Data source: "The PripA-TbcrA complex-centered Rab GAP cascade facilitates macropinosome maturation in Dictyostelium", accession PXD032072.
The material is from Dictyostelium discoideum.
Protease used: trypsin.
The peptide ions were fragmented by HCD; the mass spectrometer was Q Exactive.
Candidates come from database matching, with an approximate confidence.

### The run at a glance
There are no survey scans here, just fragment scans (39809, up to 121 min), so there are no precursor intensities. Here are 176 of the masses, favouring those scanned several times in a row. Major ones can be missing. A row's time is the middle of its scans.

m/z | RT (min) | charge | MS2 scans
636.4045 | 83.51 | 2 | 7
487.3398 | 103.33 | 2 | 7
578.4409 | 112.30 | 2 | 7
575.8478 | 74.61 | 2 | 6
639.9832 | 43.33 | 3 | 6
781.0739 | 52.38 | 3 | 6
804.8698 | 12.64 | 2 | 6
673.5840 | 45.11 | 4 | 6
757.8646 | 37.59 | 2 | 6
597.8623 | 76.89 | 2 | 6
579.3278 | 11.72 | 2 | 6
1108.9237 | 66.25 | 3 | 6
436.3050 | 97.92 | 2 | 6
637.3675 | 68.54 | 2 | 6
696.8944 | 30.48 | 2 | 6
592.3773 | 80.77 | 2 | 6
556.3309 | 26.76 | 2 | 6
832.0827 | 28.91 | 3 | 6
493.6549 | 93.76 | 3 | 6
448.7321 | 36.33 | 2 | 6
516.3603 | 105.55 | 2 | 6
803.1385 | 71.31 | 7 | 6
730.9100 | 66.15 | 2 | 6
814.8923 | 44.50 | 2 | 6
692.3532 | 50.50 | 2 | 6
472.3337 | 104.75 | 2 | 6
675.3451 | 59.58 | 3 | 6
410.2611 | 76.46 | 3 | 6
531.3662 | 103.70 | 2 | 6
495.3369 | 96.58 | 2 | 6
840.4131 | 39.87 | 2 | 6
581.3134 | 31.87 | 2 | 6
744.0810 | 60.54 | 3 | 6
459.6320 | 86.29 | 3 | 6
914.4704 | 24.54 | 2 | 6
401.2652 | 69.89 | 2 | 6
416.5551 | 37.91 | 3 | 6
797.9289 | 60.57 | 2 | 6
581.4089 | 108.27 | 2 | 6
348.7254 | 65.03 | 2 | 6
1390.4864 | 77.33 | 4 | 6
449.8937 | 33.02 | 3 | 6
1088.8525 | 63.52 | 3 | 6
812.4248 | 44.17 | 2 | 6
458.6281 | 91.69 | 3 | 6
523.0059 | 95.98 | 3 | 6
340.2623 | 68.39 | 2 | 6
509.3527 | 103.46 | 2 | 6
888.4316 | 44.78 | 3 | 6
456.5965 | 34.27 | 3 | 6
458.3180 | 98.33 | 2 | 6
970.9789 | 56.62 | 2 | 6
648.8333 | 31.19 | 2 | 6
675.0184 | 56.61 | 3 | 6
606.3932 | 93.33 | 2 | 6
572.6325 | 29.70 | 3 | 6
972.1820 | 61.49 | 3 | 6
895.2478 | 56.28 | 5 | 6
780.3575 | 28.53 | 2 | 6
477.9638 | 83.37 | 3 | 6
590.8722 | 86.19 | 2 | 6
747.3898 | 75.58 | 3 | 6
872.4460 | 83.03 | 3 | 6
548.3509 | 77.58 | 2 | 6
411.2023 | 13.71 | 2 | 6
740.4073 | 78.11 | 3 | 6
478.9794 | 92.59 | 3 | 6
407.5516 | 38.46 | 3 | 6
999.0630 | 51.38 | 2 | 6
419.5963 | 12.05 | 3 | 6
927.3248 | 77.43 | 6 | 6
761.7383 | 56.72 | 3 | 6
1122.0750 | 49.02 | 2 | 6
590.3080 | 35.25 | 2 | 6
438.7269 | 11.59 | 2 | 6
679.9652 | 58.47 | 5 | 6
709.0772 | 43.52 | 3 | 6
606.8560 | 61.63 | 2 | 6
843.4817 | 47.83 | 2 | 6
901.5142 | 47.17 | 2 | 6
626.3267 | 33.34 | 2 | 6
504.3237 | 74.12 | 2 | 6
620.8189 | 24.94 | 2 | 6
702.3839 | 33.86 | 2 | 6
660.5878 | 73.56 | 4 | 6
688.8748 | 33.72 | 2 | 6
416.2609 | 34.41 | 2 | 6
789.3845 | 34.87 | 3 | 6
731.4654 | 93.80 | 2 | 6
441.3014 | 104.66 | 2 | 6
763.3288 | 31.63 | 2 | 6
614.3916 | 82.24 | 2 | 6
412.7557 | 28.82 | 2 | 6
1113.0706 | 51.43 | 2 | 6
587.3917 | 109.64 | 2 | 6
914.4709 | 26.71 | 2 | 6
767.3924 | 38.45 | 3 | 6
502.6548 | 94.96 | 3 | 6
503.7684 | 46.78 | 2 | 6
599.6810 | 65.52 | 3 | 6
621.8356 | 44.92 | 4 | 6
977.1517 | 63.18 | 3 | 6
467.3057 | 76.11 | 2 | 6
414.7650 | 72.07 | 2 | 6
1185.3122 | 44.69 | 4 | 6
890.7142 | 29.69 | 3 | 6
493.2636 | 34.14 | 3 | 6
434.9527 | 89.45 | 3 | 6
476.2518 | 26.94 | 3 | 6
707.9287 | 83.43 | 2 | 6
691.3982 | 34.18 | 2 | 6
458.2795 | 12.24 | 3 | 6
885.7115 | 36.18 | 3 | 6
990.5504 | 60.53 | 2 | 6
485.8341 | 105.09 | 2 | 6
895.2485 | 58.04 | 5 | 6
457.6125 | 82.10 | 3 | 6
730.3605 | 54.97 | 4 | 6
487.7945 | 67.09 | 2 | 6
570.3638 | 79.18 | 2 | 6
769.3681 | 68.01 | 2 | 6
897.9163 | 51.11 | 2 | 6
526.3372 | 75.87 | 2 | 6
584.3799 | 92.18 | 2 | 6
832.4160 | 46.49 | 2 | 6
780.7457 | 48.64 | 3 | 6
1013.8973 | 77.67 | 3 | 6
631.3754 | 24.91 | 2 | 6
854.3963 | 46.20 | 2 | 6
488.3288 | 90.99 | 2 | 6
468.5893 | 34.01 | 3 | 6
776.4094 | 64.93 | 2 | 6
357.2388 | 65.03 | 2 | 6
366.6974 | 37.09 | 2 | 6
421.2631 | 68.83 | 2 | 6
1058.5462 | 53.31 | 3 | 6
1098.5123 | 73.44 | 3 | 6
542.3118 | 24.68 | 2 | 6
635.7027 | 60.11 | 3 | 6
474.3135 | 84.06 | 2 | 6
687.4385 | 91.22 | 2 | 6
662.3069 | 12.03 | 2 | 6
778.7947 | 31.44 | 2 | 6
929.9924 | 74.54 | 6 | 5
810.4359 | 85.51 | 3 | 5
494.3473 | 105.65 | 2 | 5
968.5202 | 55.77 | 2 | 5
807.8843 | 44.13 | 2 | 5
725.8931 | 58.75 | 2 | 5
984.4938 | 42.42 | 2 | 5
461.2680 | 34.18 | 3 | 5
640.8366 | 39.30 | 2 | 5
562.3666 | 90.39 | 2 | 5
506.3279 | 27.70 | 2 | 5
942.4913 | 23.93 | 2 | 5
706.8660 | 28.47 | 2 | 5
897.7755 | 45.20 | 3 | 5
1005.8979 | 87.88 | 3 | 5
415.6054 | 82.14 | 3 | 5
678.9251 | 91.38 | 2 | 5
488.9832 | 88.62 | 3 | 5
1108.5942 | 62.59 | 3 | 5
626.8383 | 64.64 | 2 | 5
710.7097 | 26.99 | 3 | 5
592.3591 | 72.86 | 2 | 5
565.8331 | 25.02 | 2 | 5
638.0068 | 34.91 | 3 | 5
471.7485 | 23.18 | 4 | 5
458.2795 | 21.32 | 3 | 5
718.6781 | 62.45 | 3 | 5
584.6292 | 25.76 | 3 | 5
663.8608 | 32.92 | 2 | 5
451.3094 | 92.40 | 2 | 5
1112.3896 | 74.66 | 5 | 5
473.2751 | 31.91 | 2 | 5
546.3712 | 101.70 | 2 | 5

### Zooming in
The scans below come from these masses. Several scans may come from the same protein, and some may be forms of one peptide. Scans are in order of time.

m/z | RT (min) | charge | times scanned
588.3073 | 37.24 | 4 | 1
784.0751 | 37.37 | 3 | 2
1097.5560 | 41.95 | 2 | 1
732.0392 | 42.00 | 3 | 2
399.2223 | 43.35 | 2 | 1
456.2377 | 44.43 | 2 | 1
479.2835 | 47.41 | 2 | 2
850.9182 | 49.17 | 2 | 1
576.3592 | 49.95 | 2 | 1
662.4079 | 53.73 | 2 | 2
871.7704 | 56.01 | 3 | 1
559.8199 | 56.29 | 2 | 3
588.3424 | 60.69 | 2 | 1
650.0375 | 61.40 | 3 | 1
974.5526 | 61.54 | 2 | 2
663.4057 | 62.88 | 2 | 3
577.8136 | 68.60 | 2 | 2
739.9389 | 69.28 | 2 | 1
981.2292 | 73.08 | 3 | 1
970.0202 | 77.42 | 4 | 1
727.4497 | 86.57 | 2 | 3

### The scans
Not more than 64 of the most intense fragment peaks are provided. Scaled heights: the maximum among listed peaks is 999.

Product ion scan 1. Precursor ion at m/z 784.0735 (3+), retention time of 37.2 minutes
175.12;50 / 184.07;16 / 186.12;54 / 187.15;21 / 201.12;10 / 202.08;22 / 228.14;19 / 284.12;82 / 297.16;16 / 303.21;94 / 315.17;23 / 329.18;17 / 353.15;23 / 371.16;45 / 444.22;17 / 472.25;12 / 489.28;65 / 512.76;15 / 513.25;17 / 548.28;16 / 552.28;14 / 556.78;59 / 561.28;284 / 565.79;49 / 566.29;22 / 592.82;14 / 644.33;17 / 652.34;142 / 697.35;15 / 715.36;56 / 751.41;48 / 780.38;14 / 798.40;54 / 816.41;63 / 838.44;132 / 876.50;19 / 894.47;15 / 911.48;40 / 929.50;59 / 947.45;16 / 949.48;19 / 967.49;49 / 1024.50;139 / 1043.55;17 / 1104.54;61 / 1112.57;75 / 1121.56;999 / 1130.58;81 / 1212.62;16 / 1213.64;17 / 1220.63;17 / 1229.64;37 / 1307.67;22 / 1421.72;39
Fragment annotation: y1 +R at 175.12, y2 +K at 303.21, y4 +GE at 489.28, y5 +Y at 652.34, y6 +V at 751.41, y7 +S at 838.44, y8 +E at 967.49, y9 +G at 1024.50, y9^2 at 512.76, y10 +P at 1121.56, y10^2 at 561.28, y11 +V at 1220.63, y12 +S at 1307.67, y13 +N at 1421.72, b2 +GK at 186.12, b3 +E at 315.17, b4 +E at 444.22, b6 +SL at 644.33, b7 +A at 715.36, b8 +T at 816.41, b9 +L at 929.50, b10 +N at 1043.55, b11 +S at 1130.58, b11^2 at 565.79, b12 +V at 1229.64, y4-NH3 at 472.25, y8-H2O at 949.48, y10-NH3 at 1104.54, y10-H2O^2 at 552.28, b3-H2O at 297.16, b7-H2O at 697.35, b8-H2O at 798.40, b9-H2O at 911.48, b11-H2O at 1112.57, b11-H2O^2 at 556.78, b12-NH3 at 1212.62, internal-NS-H2O at 184.07, internal-SL at 201.12, internal-NS at 202.08, internal-LN at 228.14, internal-PGE at 284.12, internal-TLN at 329.18, internal-PGES at 371.16
Sequences that fit:
1. GKEESLATLNSVPGESVYGEKR, 99%
From: rRNA 2'-O-methyltransferase fibrillarin (fbl, Q55CW0)

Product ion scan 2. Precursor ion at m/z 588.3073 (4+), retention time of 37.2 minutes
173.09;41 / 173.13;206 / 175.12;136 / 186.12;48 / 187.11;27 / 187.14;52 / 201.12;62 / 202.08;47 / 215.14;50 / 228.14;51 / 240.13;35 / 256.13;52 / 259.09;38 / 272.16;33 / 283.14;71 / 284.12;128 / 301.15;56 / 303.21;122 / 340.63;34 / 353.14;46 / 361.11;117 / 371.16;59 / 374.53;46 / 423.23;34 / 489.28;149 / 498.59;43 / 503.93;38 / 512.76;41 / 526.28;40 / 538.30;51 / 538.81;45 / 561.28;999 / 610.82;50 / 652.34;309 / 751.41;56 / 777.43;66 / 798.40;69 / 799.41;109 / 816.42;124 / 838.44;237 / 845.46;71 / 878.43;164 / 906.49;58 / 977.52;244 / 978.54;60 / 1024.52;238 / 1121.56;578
The same neutral mass as scan 1, at another charge and at about the same time. The peaks in common include that scan's y4, y5, y6, y7, y9, y9^2, y10 and y10^2.
Fragment annotation: y1 +R at 175.12, y2 +K at 303.21, y4 +GE at 489.28, y5 +Y at 652.34, y6 +V at 751.41, y7 +S at 838.44, y9 +GE at 1024.52, y9^2 at 512.76, y10 +P at 1121.56, y10^2 at 561.28, y10^3 at 374.53, y11^2 +V at 610.82, b2 +GK at 186.12, b8 at 816.42, b8-H2O at 798.40, internal-AT at 173.09, internal-SL-CO at 173.13, internal-SV at 187.11, internal-TL-CO at 187.14, internal-SL at 201.12, internal-NS at 202.08, internal-TL at 215.14, internal-LN at 228.14, internal-EE at 259.09, internal-SLA at 272.16, internal-NSV-H2O at 283.14, internal-PGE at 284.12, internal-NSV at 301.15, internal-PGES at 371.16
Sequences that fit:
1. GKEESLATLNSVPGESVYGEKR, 99%
From: rRNA 2'-O-methyltransferase fibrillarin (fbl, Q55CW0)

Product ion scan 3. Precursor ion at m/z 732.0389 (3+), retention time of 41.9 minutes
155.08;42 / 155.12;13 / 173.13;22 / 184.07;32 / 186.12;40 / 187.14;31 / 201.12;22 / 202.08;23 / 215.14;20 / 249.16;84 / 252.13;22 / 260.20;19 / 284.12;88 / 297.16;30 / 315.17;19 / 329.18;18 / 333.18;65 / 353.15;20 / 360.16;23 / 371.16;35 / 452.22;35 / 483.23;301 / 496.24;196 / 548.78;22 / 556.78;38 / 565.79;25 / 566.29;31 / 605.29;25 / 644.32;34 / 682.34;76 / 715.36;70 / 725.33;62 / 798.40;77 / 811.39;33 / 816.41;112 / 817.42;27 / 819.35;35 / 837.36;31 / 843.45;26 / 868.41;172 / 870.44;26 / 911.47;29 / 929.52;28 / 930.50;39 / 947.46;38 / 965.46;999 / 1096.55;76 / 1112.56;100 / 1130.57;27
Compared with scan 1, this peptide measures about 156.10 Da lighter. Shared peaks include that scan's b2, b3, b6, b7, b8, b11 and b11^2. Moved by the same mass: scan 1's y4 to 333.18 (y3 here), y5 to 496.24 (y4 here), y7 to 682.34 (y6 here), y8 to 811.39 (y7 here), y9 to 868.41 (y8 here).
Fragment annotation: y3 +GEK at 333.18, y4 +Y at 496.24, y6 +SV at 682.34, y7 +E at 811.39, y8 +G at 868.41, y9 +P at 965.46, y9^2 at 483.23, b2 +GK at 186.12, b3 +E at 315.17, b6 +ESL at 644.32, b7 +A at 715.36, b8 +T at 816.41, b11 +LNS at 1130.57, b11^2 at 565.79, b3-H2O at 297.16, b8-H2O at 798.40, b11-H2O at 1112.56, b11-H2O^2 at 556.78, internal-PG at 155.08, internal-SL-CO at 173.13, internal-NS-H2O at 184.07, internal-TL-CO at 187.14, internal-SL at 201.12, internal-NS at 202.08, internal-TL at 215.14, internal-PGE at 284.12, internal-TLN at 329.18, internal-PGES at 371.16, b11^2 M+1 at 566.29
Sequences that fit:
1. GKEESLATLNSVPGESVYGEK, 99%
From: rRNA 2'-O-methyltransferase fibrillarin (fbl, Q55CW0)

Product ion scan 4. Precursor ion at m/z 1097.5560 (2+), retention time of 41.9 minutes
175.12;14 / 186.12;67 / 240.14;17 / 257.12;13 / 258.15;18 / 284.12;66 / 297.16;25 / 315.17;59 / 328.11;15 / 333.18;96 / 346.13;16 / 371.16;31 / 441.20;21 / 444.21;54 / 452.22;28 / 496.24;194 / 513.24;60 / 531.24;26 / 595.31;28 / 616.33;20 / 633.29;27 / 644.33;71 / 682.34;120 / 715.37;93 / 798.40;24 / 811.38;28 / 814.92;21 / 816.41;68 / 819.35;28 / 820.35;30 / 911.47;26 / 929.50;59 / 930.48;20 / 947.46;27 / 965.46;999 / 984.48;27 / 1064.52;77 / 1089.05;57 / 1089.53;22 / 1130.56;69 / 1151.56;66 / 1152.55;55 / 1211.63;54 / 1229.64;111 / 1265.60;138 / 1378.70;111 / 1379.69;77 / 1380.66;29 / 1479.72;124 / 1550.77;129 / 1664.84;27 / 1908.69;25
The same neutral mass as scan 3, at another charge and at about the same time. Recurring here: that scan's b7, b8, b11, y3, y4, y6, y7 and y9.
Fragment annotation: y3 +GEK at 333.18, y4 +Y at 496.24, y5 +V at 595.31, y6 +S at 682.34, y7 +E at 811.38, y9 +PG at 965.46, y10 +V at 1064.52, y11 +S at 1151.56, y12 +N at 1265.60, y13 +L at 1378.70, y14 +T at 1479.72, y15 +A at 1550.77, b2 +GK at 186.12, b3 +E at 315.17, b4 +E at 444.21, b5 +S at 531.24, b6 +L at 644.33, b7 +A at 715.37, b8 +T at 816.41, b9 +L at 929.50, b11 +NS at 1130.56, b12 +V at 1229.64, y2-H2O at 258.15, y9-H2O at 947.46, b3-H2O at 297.16, b5-H2O at 513.24, b8-H2O at 798.40, b12-H2O at 1211.63, a6 at 616.33, parent-NH3^2 at 1089.05, internal-PGE at 284.12, internal-PGES at 371.16, internal-PGESVY at 633.29
Sequences that fit:
1. GKEESLATLNSVPGESVYGEK, 99%
From: rRNA 2'-O-methyltransferase fibrillarin (fbl, Q55CW0)

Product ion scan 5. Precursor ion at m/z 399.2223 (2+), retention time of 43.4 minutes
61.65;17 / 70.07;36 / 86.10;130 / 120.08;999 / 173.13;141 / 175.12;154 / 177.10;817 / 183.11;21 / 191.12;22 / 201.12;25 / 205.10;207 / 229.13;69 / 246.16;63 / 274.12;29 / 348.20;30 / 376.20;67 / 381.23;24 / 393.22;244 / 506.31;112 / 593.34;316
Fragment annotation: y1 +R at 175.12, y2 +A at 246.16, y3 +F at 393.22, y4 +L at 506.31, y5 +S at 593.34, b2 +GF at 205.10, y2-NH3 at 229.13, y3-NH3 at 376.20, b3-H2O at 274.12, a2 at 177.10, internal-SL-CO at 173.13, internal-SL-H2O at 183.11, internal-SL at 201.12, imm(L/I) at 86.10, imm(F) at 120.08
Sequences that fit:
1. GFSLFAR, 99%
From: Arrestin domain-containing protein A (adcA, Q54CH1)

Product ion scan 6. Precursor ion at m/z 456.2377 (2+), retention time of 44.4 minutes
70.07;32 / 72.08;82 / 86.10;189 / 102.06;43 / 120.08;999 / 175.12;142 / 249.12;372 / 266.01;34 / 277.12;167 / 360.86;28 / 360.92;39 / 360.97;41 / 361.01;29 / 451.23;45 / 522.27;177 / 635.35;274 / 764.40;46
Fragment annotation: y1 +R at 175.12, y3 +FE at 451.23, y4 +A at 522.27, y5 +L at 635.35, y6 +E at 764.40, b2 +FE at 277.12, a2 at 249.12, imm(L/I) at 86.10, imm(E) at 102.06, imm(F) at 120.08
Sequences that fit:
1. FELAFER, 99%
From: Uncharacterized protein (DDB_G0293724, Q54BI8)

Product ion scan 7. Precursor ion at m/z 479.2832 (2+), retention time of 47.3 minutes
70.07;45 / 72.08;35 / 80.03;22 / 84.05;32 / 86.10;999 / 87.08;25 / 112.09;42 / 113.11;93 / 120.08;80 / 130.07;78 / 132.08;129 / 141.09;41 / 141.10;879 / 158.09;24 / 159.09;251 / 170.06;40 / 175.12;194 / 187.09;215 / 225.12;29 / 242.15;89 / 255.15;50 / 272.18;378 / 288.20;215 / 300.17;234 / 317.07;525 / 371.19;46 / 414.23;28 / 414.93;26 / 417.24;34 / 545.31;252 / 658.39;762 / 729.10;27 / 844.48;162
Fragment annotation: y1 +R at 175.12, y2 +L at 288.20, y3 +E at 417.24, y4 +Q at 545.31, y5 +L at 658.39, y6 +W at 844.48, b2 +LW at 300.17, y1-NH3 at 158.09, y6-NH3^2 at 414.23, a2 at 272.18, internal-LQ at 242.15, internal-LQE at 371.19, imm(E-H2O) at 84.05, imm(L/I) at 86.10, imm(R-NH3) at 112.09, imm(W) at 159.09
Sequences that fit:
1. LWLQELR, 99%
From: Arrestin domain-containing protein A (adcA, Q54CH1)

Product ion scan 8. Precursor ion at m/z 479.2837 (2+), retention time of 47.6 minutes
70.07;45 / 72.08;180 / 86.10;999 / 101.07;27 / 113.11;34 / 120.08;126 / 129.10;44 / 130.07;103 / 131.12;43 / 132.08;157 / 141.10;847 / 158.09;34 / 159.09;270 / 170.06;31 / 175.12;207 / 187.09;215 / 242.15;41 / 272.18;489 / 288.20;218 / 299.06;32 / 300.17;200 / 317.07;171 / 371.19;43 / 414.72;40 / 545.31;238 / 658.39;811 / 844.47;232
Same precursor as scan 7 and at about the same time. The peaks in common include that scan's b2, y1, y2, y4, y5 and y6.
Fragment annotation: y1 +R at 175.12, y2 +L at 288.20, y4 +QE at 545.31, y5 +L at 658.39, y6 +W at 844.47, b2 +LW at 300.17, y1-NH3 at 158.09, a2 at 272.18, internal-LQ at 242.15, internal-LQE at 371.19, imm(L/I) at 86.10, imm(Q) at 101.07, imm(W) at 159.09
Sequences that fit:
1. LWLQELR, 99%
From: Arrestin domain-containing protein A (adcA, Q54CH1)

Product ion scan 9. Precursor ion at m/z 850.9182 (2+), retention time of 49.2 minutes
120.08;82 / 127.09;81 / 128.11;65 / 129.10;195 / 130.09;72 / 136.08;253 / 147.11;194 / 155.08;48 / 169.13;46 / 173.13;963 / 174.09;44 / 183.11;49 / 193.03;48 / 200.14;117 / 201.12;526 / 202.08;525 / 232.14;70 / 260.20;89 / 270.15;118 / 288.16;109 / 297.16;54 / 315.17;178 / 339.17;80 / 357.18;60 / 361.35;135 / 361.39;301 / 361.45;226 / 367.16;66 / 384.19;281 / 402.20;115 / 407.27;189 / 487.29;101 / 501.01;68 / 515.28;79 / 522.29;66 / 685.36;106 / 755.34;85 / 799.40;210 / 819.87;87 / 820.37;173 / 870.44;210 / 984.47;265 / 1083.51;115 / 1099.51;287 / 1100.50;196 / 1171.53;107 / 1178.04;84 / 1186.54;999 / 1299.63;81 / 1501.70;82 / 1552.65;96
Fragment annotation: y1 +K at 147.11, y2 +I at 260.20, y3 +F at 407.27, y4 +D at 522.29, y5 +Y at 685.36, y6 +N at 799.40, y7 +A at 870.44, y8 +N at 984.47, y9 +D at 1099.51, y10 +S at 1186.54, y11 +I at 1299.63, b2 +SI at 201.12, b3 +S at 288.16, b4 +N at 402.20, b5 +I at 515.28, y1-H2O at 129.10, y1-NH3 at 130.09, b2-H2O at 183.11, b3-H2O at 270.15, b4-H2O at 384.19, a2 at 173.13, a5 at 487.29, internal-SN-CO at 174.09, internal-SN at 202.08, internal-ISN-H2O at 297.16, internal-ISN at 315.17, imm(F) at 120.08, imm(Y) at 136.08
Sequences that fit:
1. SISNISDNANYDFIK, 99%
From: Uncharacterized protein (DDB_G0293724, Q54BI8)

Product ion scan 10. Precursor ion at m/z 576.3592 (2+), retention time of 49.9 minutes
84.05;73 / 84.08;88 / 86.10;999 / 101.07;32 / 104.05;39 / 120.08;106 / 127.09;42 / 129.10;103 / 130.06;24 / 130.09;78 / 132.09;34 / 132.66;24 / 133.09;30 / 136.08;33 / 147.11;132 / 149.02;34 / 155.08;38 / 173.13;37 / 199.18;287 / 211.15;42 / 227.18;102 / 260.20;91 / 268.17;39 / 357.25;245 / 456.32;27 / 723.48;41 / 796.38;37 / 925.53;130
Fragment annotation: y1 +K at 147.11, y2 +I at 260.20, y3 +P at 357.25, y4 +V at 456.32, y7 +PGI at 723.48, y9 +DS at 925.53, b2 +LL at 227.18, y1-H2O at 129.10, y1-NH3 at 130.09, a2 at 199.18, internal-PG-CO at 127.09, internal-PG at 155.08, internal-PI at 211.15, internal-PGI at 268.17, imm(K-NH3) at 84.08, imm(L/I) at 86.10
Sequences that fit:
1. LLDSPGIVPIK, 99%
From: Guanine nucleotide-binding protein-like 3 homolog (gnl3, Q54KS4)

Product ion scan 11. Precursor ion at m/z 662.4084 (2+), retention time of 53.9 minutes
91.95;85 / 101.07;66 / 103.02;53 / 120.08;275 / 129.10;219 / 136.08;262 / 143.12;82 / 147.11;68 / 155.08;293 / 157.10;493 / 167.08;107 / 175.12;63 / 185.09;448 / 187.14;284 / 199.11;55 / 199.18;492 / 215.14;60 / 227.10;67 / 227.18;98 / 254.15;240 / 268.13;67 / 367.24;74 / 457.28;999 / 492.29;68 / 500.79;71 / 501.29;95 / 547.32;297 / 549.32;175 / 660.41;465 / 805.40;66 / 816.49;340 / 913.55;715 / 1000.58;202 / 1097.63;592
Fragment annotation: y1 +R at 175.12, y5 at 547.32, y6 +L at 660.41, y8 +GV at 816.49, y9 +P at 913.55, y9^2 at 457.28, y10 +S at 1000.58, y10^2 at 500.79, y11 +P at 1097.63, y11^2 at 549.32, b2 +IL at 227.18, a2 at 199.18, internal-GV-CO at 129.10, internal-PG at 155.08, internal-GV at 157.10, internal-PS-H2O at 167.08, internal-PS at 185.09, internal-LT-CO at 187.14, internal-LT at 215.14, internal-PGV at 254.15, internal-PGVL at 367.24
Sequences that fit:
1. ILPSPGVLTLASR, 99%
From: Uncharacterized protein (DDB_G0293724, Q54BI8)

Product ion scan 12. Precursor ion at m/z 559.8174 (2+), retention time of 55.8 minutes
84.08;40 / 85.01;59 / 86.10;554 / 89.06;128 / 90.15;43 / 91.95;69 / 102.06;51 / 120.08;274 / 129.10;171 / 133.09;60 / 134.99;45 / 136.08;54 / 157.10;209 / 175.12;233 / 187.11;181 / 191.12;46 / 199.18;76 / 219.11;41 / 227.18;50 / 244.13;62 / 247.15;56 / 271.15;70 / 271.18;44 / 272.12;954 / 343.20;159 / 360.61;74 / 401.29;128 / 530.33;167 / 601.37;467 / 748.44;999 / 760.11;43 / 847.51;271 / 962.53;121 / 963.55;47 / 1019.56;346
Fragment annotation: y1 +R at 175.12, y3 +II at 401.29, y4 +E at 530.33, y5 +A at 601.37, y6 +F at 748.44, y7 +V at 847.51, y8 +D at 962.53, y9 +G at 1019.56, b2 +VG at 157.10, b3 +D at 272.12, y2-NH3 at 271.18, a2 at 129.10, a3 at 244.13, internal-FA-CO at 191.12, internal-II-CO at 199.18, internal-FA at 219.11, internal-II at 227.18, internal-VF at 247.15, imm(L/I) at 86.10, imm(E) at 102.06, imm(F) at 120.08
Sequences that fit:
1. VGDVFAEIIR, 99%
From: Uncharacterized protein (DDB_G0293724, Q54BI8)

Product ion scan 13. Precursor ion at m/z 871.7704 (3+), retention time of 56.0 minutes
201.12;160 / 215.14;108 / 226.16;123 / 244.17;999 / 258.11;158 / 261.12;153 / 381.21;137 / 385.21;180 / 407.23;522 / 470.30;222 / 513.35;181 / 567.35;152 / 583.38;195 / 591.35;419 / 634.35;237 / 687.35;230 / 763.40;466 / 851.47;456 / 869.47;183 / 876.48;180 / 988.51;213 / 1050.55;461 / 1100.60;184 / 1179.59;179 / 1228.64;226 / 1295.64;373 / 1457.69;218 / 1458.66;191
Fragment annotation: y2 +PK at 244.17, y3 +Y at 407.23, y5 +QV at 634.35, y6 +E at 763.40, y7 +I at 876.48, y9 +SS at 1050.55, y10 +E at 1179.59, y12 +YD at 1457.69, b4 at 470.30, b5 +L at 583.38, b8 +GND at 869.47, y2-H2O at 226.16, b8-H2O at 851.47, internal-SI at 201.12, internal-EQ at 258.11
Sequences that fit:
1. IKEVLGNDWTYDESSIEQVYPK, 99%
From: Uncharacterized protein (DDB_G0293724, Q54BI8)

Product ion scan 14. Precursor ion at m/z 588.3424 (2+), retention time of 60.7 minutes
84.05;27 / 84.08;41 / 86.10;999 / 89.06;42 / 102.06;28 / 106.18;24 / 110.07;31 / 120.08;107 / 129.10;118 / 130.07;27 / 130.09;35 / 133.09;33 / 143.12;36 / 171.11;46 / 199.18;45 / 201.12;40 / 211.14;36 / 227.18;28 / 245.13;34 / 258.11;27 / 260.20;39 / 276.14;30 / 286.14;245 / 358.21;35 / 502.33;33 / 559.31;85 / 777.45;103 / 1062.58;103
Fragment annotation: y2 +IK at 260.20, y4 +EI at 502.33, y6 +FQ at 777.45, y9 +GDL at 1062.58, b2 +IG at 171.11, b3 +D at 286.14, y1-H2O at 129.10, y1-NH3 at 130.09, a2 at 143.12, internal-II-CO at 199.18, internal-II at 227.18, internal-QE at 258.11, imm(E-H2O) at 84.05, imm(K-NH3) at 84.08, imm(L/I) at 86.10, imm(E) at 102.06, imm(F) at 120.08
Sequences that fit:
1. IGDLFQEIIK, 99%
From: Uncharacterized protein (DDB_G0293724, Q54BI8)

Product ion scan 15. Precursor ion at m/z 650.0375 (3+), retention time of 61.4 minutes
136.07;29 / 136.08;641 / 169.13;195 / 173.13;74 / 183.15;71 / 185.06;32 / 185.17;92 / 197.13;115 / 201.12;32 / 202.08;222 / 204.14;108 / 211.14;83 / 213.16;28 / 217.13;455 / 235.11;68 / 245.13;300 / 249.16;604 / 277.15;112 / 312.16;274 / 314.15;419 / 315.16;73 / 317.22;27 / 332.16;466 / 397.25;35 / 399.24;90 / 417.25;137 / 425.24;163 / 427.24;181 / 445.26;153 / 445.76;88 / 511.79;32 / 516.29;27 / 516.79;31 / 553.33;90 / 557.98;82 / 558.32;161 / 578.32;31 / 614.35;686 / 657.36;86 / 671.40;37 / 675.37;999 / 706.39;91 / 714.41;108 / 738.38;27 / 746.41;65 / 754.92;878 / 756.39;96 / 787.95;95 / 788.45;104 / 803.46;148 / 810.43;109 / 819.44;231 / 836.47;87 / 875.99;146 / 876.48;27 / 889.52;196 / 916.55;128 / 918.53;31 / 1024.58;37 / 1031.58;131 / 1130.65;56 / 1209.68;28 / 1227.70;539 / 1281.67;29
Fragment annotation: y2 +GK at 204.14, y3 +L at 317.22, y6 +SSS at 578.32, y7 +P at 675.37, y8 +K at 803.46, y9 +L at 916.55, y10 +D at 1031.58, y10^2 at 516.29, y11 +V at 1130.65, y12 +P at 1227.70, y12^2 at 614.35, y14^2 +SI at 714.41, y15^2 +F at 787.95, y16^2 +P at 836.47, y16^3 at 557.98, b2 +YL at 277.15, y7-H2O at 657.36, y12-H2O at 1209.68, a2 at 249.16, internal-PV-CO at 169.13, internal-SI-CO at 173.13, internal-LP-CO at 183.15, internal-PV at 197.13, internal-SI at 201.12, internal-LP at 211.14, internal-PF-CO at 217.13, internal-FS at 235.11, internal-PF at 245.13, internal-PVD at 312.16, internal-PFS-H2O at 314.15, internal-PFS at 332.16, internal-SIPV at 397.25, internal-IPVD at 425.24, internal-PVDLK at 553.33, imm(Y) at 136.08, y10^2 M+1 at 516.79, y16^3 M+1 at 558.32, y15^2 M+1 at 788.45
Sequences that fit:
1. YLPFSIPVDLKPSSSLGK, 99%
From: Arrestin domain-containing protein A (adcA, Q54CH1)

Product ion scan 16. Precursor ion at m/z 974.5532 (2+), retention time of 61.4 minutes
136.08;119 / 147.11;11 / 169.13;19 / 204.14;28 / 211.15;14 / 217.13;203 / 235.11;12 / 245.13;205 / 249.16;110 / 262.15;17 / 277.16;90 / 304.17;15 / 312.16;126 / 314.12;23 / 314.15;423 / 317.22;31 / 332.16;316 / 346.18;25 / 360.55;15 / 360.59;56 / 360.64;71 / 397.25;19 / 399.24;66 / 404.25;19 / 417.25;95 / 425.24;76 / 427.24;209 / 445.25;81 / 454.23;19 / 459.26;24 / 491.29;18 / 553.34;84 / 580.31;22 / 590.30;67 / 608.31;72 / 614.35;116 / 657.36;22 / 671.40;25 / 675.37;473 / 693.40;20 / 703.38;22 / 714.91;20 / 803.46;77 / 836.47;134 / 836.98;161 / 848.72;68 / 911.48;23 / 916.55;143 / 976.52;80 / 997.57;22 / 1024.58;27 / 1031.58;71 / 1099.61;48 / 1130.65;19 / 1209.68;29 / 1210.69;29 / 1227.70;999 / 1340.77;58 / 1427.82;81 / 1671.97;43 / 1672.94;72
Same neutral mass as scan 15, in a different charge state and at about the same time. The peaks in common include that scan's y7, y8, y9, y10, y11, y12, y12^2 and y16^2.
Fragment annotation: y1 +K at 147.11, y2 +G at 204.14, y3 +L at 317.22, y4 +S at 404.25, y5 +S at 491.29, y7 +PS at 675.37, y8 +K at 803.46, y9 +L at 916.55, y10 +D at 1031.58, y11 +V at 1130.65, y12 +P at 1227.70, y12^2 at 614.35, y13 +I at 1340.77, y14 +S at 1427.82, y16^2 +PF at 836.47, b2 +YL at 277.16, b5 +PFS at 608.31, y7-H2O at 657.36, y12-H2O at 1209.68, b5-H2O at 590.30, b6-H2O at 703.38, a2 at 249.16, internal-LP at 211.15, internal-PF-CO at 217.13, internal-FS at 235.11, internal-PF at 245.13, internal-PVD at 312.16, internal-PFS-H2O at 314.15, internal-PFS at 332.16, internal-SIPV at 397.25, internal-IPVD at 425.24, internal-LPFS at 445.25, internal-PVDLK at 553.34, imm(Y) at 136.08, y16^2 M+1 at 836.98
Sequences that fit:
1. YLPFSIPVDLKPSSSLGK, 99%
From: Arrestin domain-containing protein A (adcA, Q54CH1)

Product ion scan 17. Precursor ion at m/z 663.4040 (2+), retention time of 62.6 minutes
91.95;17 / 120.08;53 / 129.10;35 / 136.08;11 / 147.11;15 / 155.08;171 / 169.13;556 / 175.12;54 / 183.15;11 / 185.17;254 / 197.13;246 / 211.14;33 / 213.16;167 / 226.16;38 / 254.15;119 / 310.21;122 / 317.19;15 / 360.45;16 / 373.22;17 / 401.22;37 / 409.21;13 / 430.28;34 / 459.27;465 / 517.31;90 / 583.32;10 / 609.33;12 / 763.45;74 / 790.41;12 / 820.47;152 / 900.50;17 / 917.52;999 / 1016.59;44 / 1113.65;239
Fragment annotation: y1 +R at 175.12, y3 +AA at 317.19, y4 +L at 430.28, y5 +S at 517.31, y7 +VF at 763.45, y8 +G at 820.47, y9 +P at 917.52, y9^2 at 459.27, y10 +V at 1016.59, y11 +P at 1113.65, b2 +VL at 213.16, b3 +P at 310.21, y7-H2O^2 at 373.22, y9-NH3 at 900.50, a2 at 185.17, internal-PG at 155.08, internal-PV-CO at 169.13, internal-LP-CO at 183.15, internal-PV at 197.13, internal-LP at 211.14, internal-VPG at 254.15, internal-PGVF at 401.22, imm(F) at 120.08
Sequences that fit:
1. VLPVPGVFSLAAR, 99%
From: Uncharacterized protein (DDB_G0293724, Q54BI8)

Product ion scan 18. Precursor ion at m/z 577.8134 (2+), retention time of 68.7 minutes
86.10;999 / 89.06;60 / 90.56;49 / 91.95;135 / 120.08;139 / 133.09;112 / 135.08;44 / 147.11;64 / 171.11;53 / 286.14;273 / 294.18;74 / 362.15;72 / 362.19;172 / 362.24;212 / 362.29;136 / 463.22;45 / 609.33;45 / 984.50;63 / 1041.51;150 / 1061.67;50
Fragment annotation: y1 +K at 147.11, y2 +F at 294.18, y5 +SDI at 609.33, y8 +DLF at 984.50, y9 +G at 1041.51, b2 +IG at 171.11, b3 +D at 286.14, internal-DLFS at 463.22, imm(L/I) at 86.10, imm(F) at 120.08
Sequences that fit:
1. IGDLFSDIFK, 99%
From: Uncharacterized protein (DDB_G0293724, Q54BI8)

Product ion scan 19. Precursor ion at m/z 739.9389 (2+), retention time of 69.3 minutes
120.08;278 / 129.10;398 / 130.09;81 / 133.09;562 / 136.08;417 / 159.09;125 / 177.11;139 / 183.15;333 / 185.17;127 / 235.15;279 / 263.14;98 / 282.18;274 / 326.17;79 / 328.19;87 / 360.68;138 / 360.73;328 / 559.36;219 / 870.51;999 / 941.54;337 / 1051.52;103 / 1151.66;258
Fragment annotation: y5 at 559.36, y8 +PVD at 870.51, y9 +A at 941.54, y11 +PI at 1151.66, b3 +VLD at 328.19, a2 at 185.17, internal-PIA at 282.18, internal-LDP at 326.17
Sequences that fit:
1. VLDPIAPVDAILSR, 90%
From: Guanine nucleotide-binding protein-like 3 homolog (gnl3, Q54KS4)

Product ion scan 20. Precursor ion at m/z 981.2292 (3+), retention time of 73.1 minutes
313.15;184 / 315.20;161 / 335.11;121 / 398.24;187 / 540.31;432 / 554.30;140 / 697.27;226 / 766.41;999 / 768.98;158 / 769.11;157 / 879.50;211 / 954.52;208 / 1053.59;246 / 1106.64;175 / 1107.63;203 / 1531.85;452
Fragment annotation: y3 +PAK at 315.20, y5 +PQ at 540.31, y7 +PE at 766.41, y8 +I at 879.50, y10 +QV at 1106.64, y14 at 1531.85, b9 at 954.52, b10 +V at 1053.59, internal-PTN at 313.15
Sequences that fit:
1. NAIKLEDGLVFPIPTNIQVIPEPQPAK, 90%
From: Ras-related protein Rab-7a (rab7A, P36411)

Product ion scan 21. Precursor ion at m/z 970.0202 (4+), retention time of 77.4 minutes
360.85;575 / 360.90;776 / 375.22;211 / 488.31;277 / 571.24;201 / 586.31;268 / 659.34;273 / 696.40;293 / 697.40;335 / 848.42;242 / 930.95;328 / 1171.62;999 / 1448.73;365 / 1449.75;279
Fragment annotation: no assignments
Sequences that fit: no confident match

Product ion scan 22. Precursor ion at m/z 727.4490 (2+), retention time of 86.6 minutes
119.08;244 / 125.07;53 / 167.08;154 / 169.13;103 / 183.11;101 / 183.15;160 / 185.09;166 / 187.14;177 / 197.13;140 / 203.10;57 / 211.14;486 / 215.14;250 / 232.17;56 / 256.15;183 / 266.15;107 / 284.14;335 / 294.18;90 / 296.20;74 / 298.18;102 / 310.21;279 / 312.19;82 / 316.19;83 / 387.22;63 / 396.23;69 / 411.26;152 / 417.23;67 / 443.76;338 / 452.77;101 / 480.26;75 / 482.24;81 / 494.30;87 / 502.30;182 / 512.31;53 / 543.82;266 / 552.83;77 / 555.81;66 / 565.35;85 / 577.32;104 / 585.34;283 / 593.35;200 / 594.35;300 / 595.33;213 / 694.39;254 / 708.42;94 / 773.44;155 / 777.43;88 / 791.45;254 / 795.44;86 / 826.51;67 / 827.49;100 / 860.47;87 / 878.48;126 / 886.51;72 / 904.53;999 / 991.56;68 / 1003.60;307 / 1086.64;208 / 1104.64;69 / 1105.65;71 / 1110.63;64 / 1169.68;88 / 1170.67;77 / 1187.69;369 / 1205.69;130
Fragment annotation: no assignments
Sequences that fit: none found

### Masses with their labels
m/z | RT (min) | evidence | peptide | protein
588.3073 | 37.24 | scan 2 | GKEESLATLNSVPGESVYGEKR | fbl
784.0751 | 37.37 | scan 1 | GKEESLATLNSVPGESVYGEKR | fbl
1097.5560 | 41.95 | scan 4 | GKEESLATLNSVPGESVYGEK | fbl
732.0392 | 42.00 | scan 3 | GKEESLATLNSVPGESVYGEK | fbl
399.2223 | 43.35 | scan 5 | GFSLFAR | adcA
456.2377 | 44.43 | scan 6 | FELAFER | Uncharacterized protein (Q54BI8)
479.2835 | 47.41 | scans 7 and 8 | LWLQELR | adcA
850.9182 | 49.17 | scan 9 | SISNISDNANYDFIK | Uncharacterized protein (Q54BI8)
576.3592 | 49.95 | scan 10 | LLDSPGIVPIK | gnl3
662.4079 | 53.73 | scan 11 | ILPSPGVLTLASR | Uncharacterized protein (Q54BI8)
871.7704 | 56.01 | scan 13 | IKEVLGNDWTYDESSIEQVYPK | Uncharacterized protein (Q54BI8)
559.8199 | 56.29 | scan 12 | VGDVFAEIIR | Uncharacterized protein (Q54BI8)
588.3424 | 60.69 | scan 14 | IGDLFQEIIK | Uncharacterized protein (Q54BI8)
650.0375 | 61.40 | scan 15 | YLPFSIPVDLKPSSSLGK | adcA
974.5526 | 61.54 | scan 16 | YLPFSIPVDLKPSSSLGK | adcA
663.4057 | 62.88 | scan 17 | VLPVPGVFSLAAR | Uncharacterized protein (Q54BI8)
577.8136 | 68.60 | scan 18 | IGDLFSDIFK | Uncharacterized protein (Q54BI8)
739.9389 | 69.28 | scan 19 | VLDPIAPVDAILSR | gnl3
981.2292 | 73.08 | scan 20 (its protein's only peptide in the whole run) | NAIKLEDGLVFPIPTNIQVIPEPQPAK | rab7A (rests on one peptide)
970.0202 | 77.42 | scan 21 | no label | -
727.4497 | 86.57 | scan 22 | no label | -

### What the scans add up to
- Scans 1, 2, 3 and 4: 2 peptides of rRNA 2'-O-methyltransferase fibrillarin (fbl, Q55CW0). These scans cover residues 113-134 of its 334 residues.
- Scans 5, 7, 8, 15 and 16: 3 peptides of Arrestin domain-containing protein A (adcA, Q54CH1). These scans cover residues 186-192, 391-408 and 480-486 of its 580 residues.
- Scans 6, 9, 11, 12, 13, 14, 17 and 18: 8 peptides of Uncharacterized protein (DDB_G0293724, Q54BI8). These scans cover residues 160-166, 264-291, 338-347, 476-485, 555-567, 584-605 and 614-623 of its 695 residues.
- Scans 10 and 19: 2 peptides of Guanine nucleotide-binding protein-like 3 homolog (gnl3, Q54KS4). These scans cover residues 312-322 and 340-353 of its 615 residues.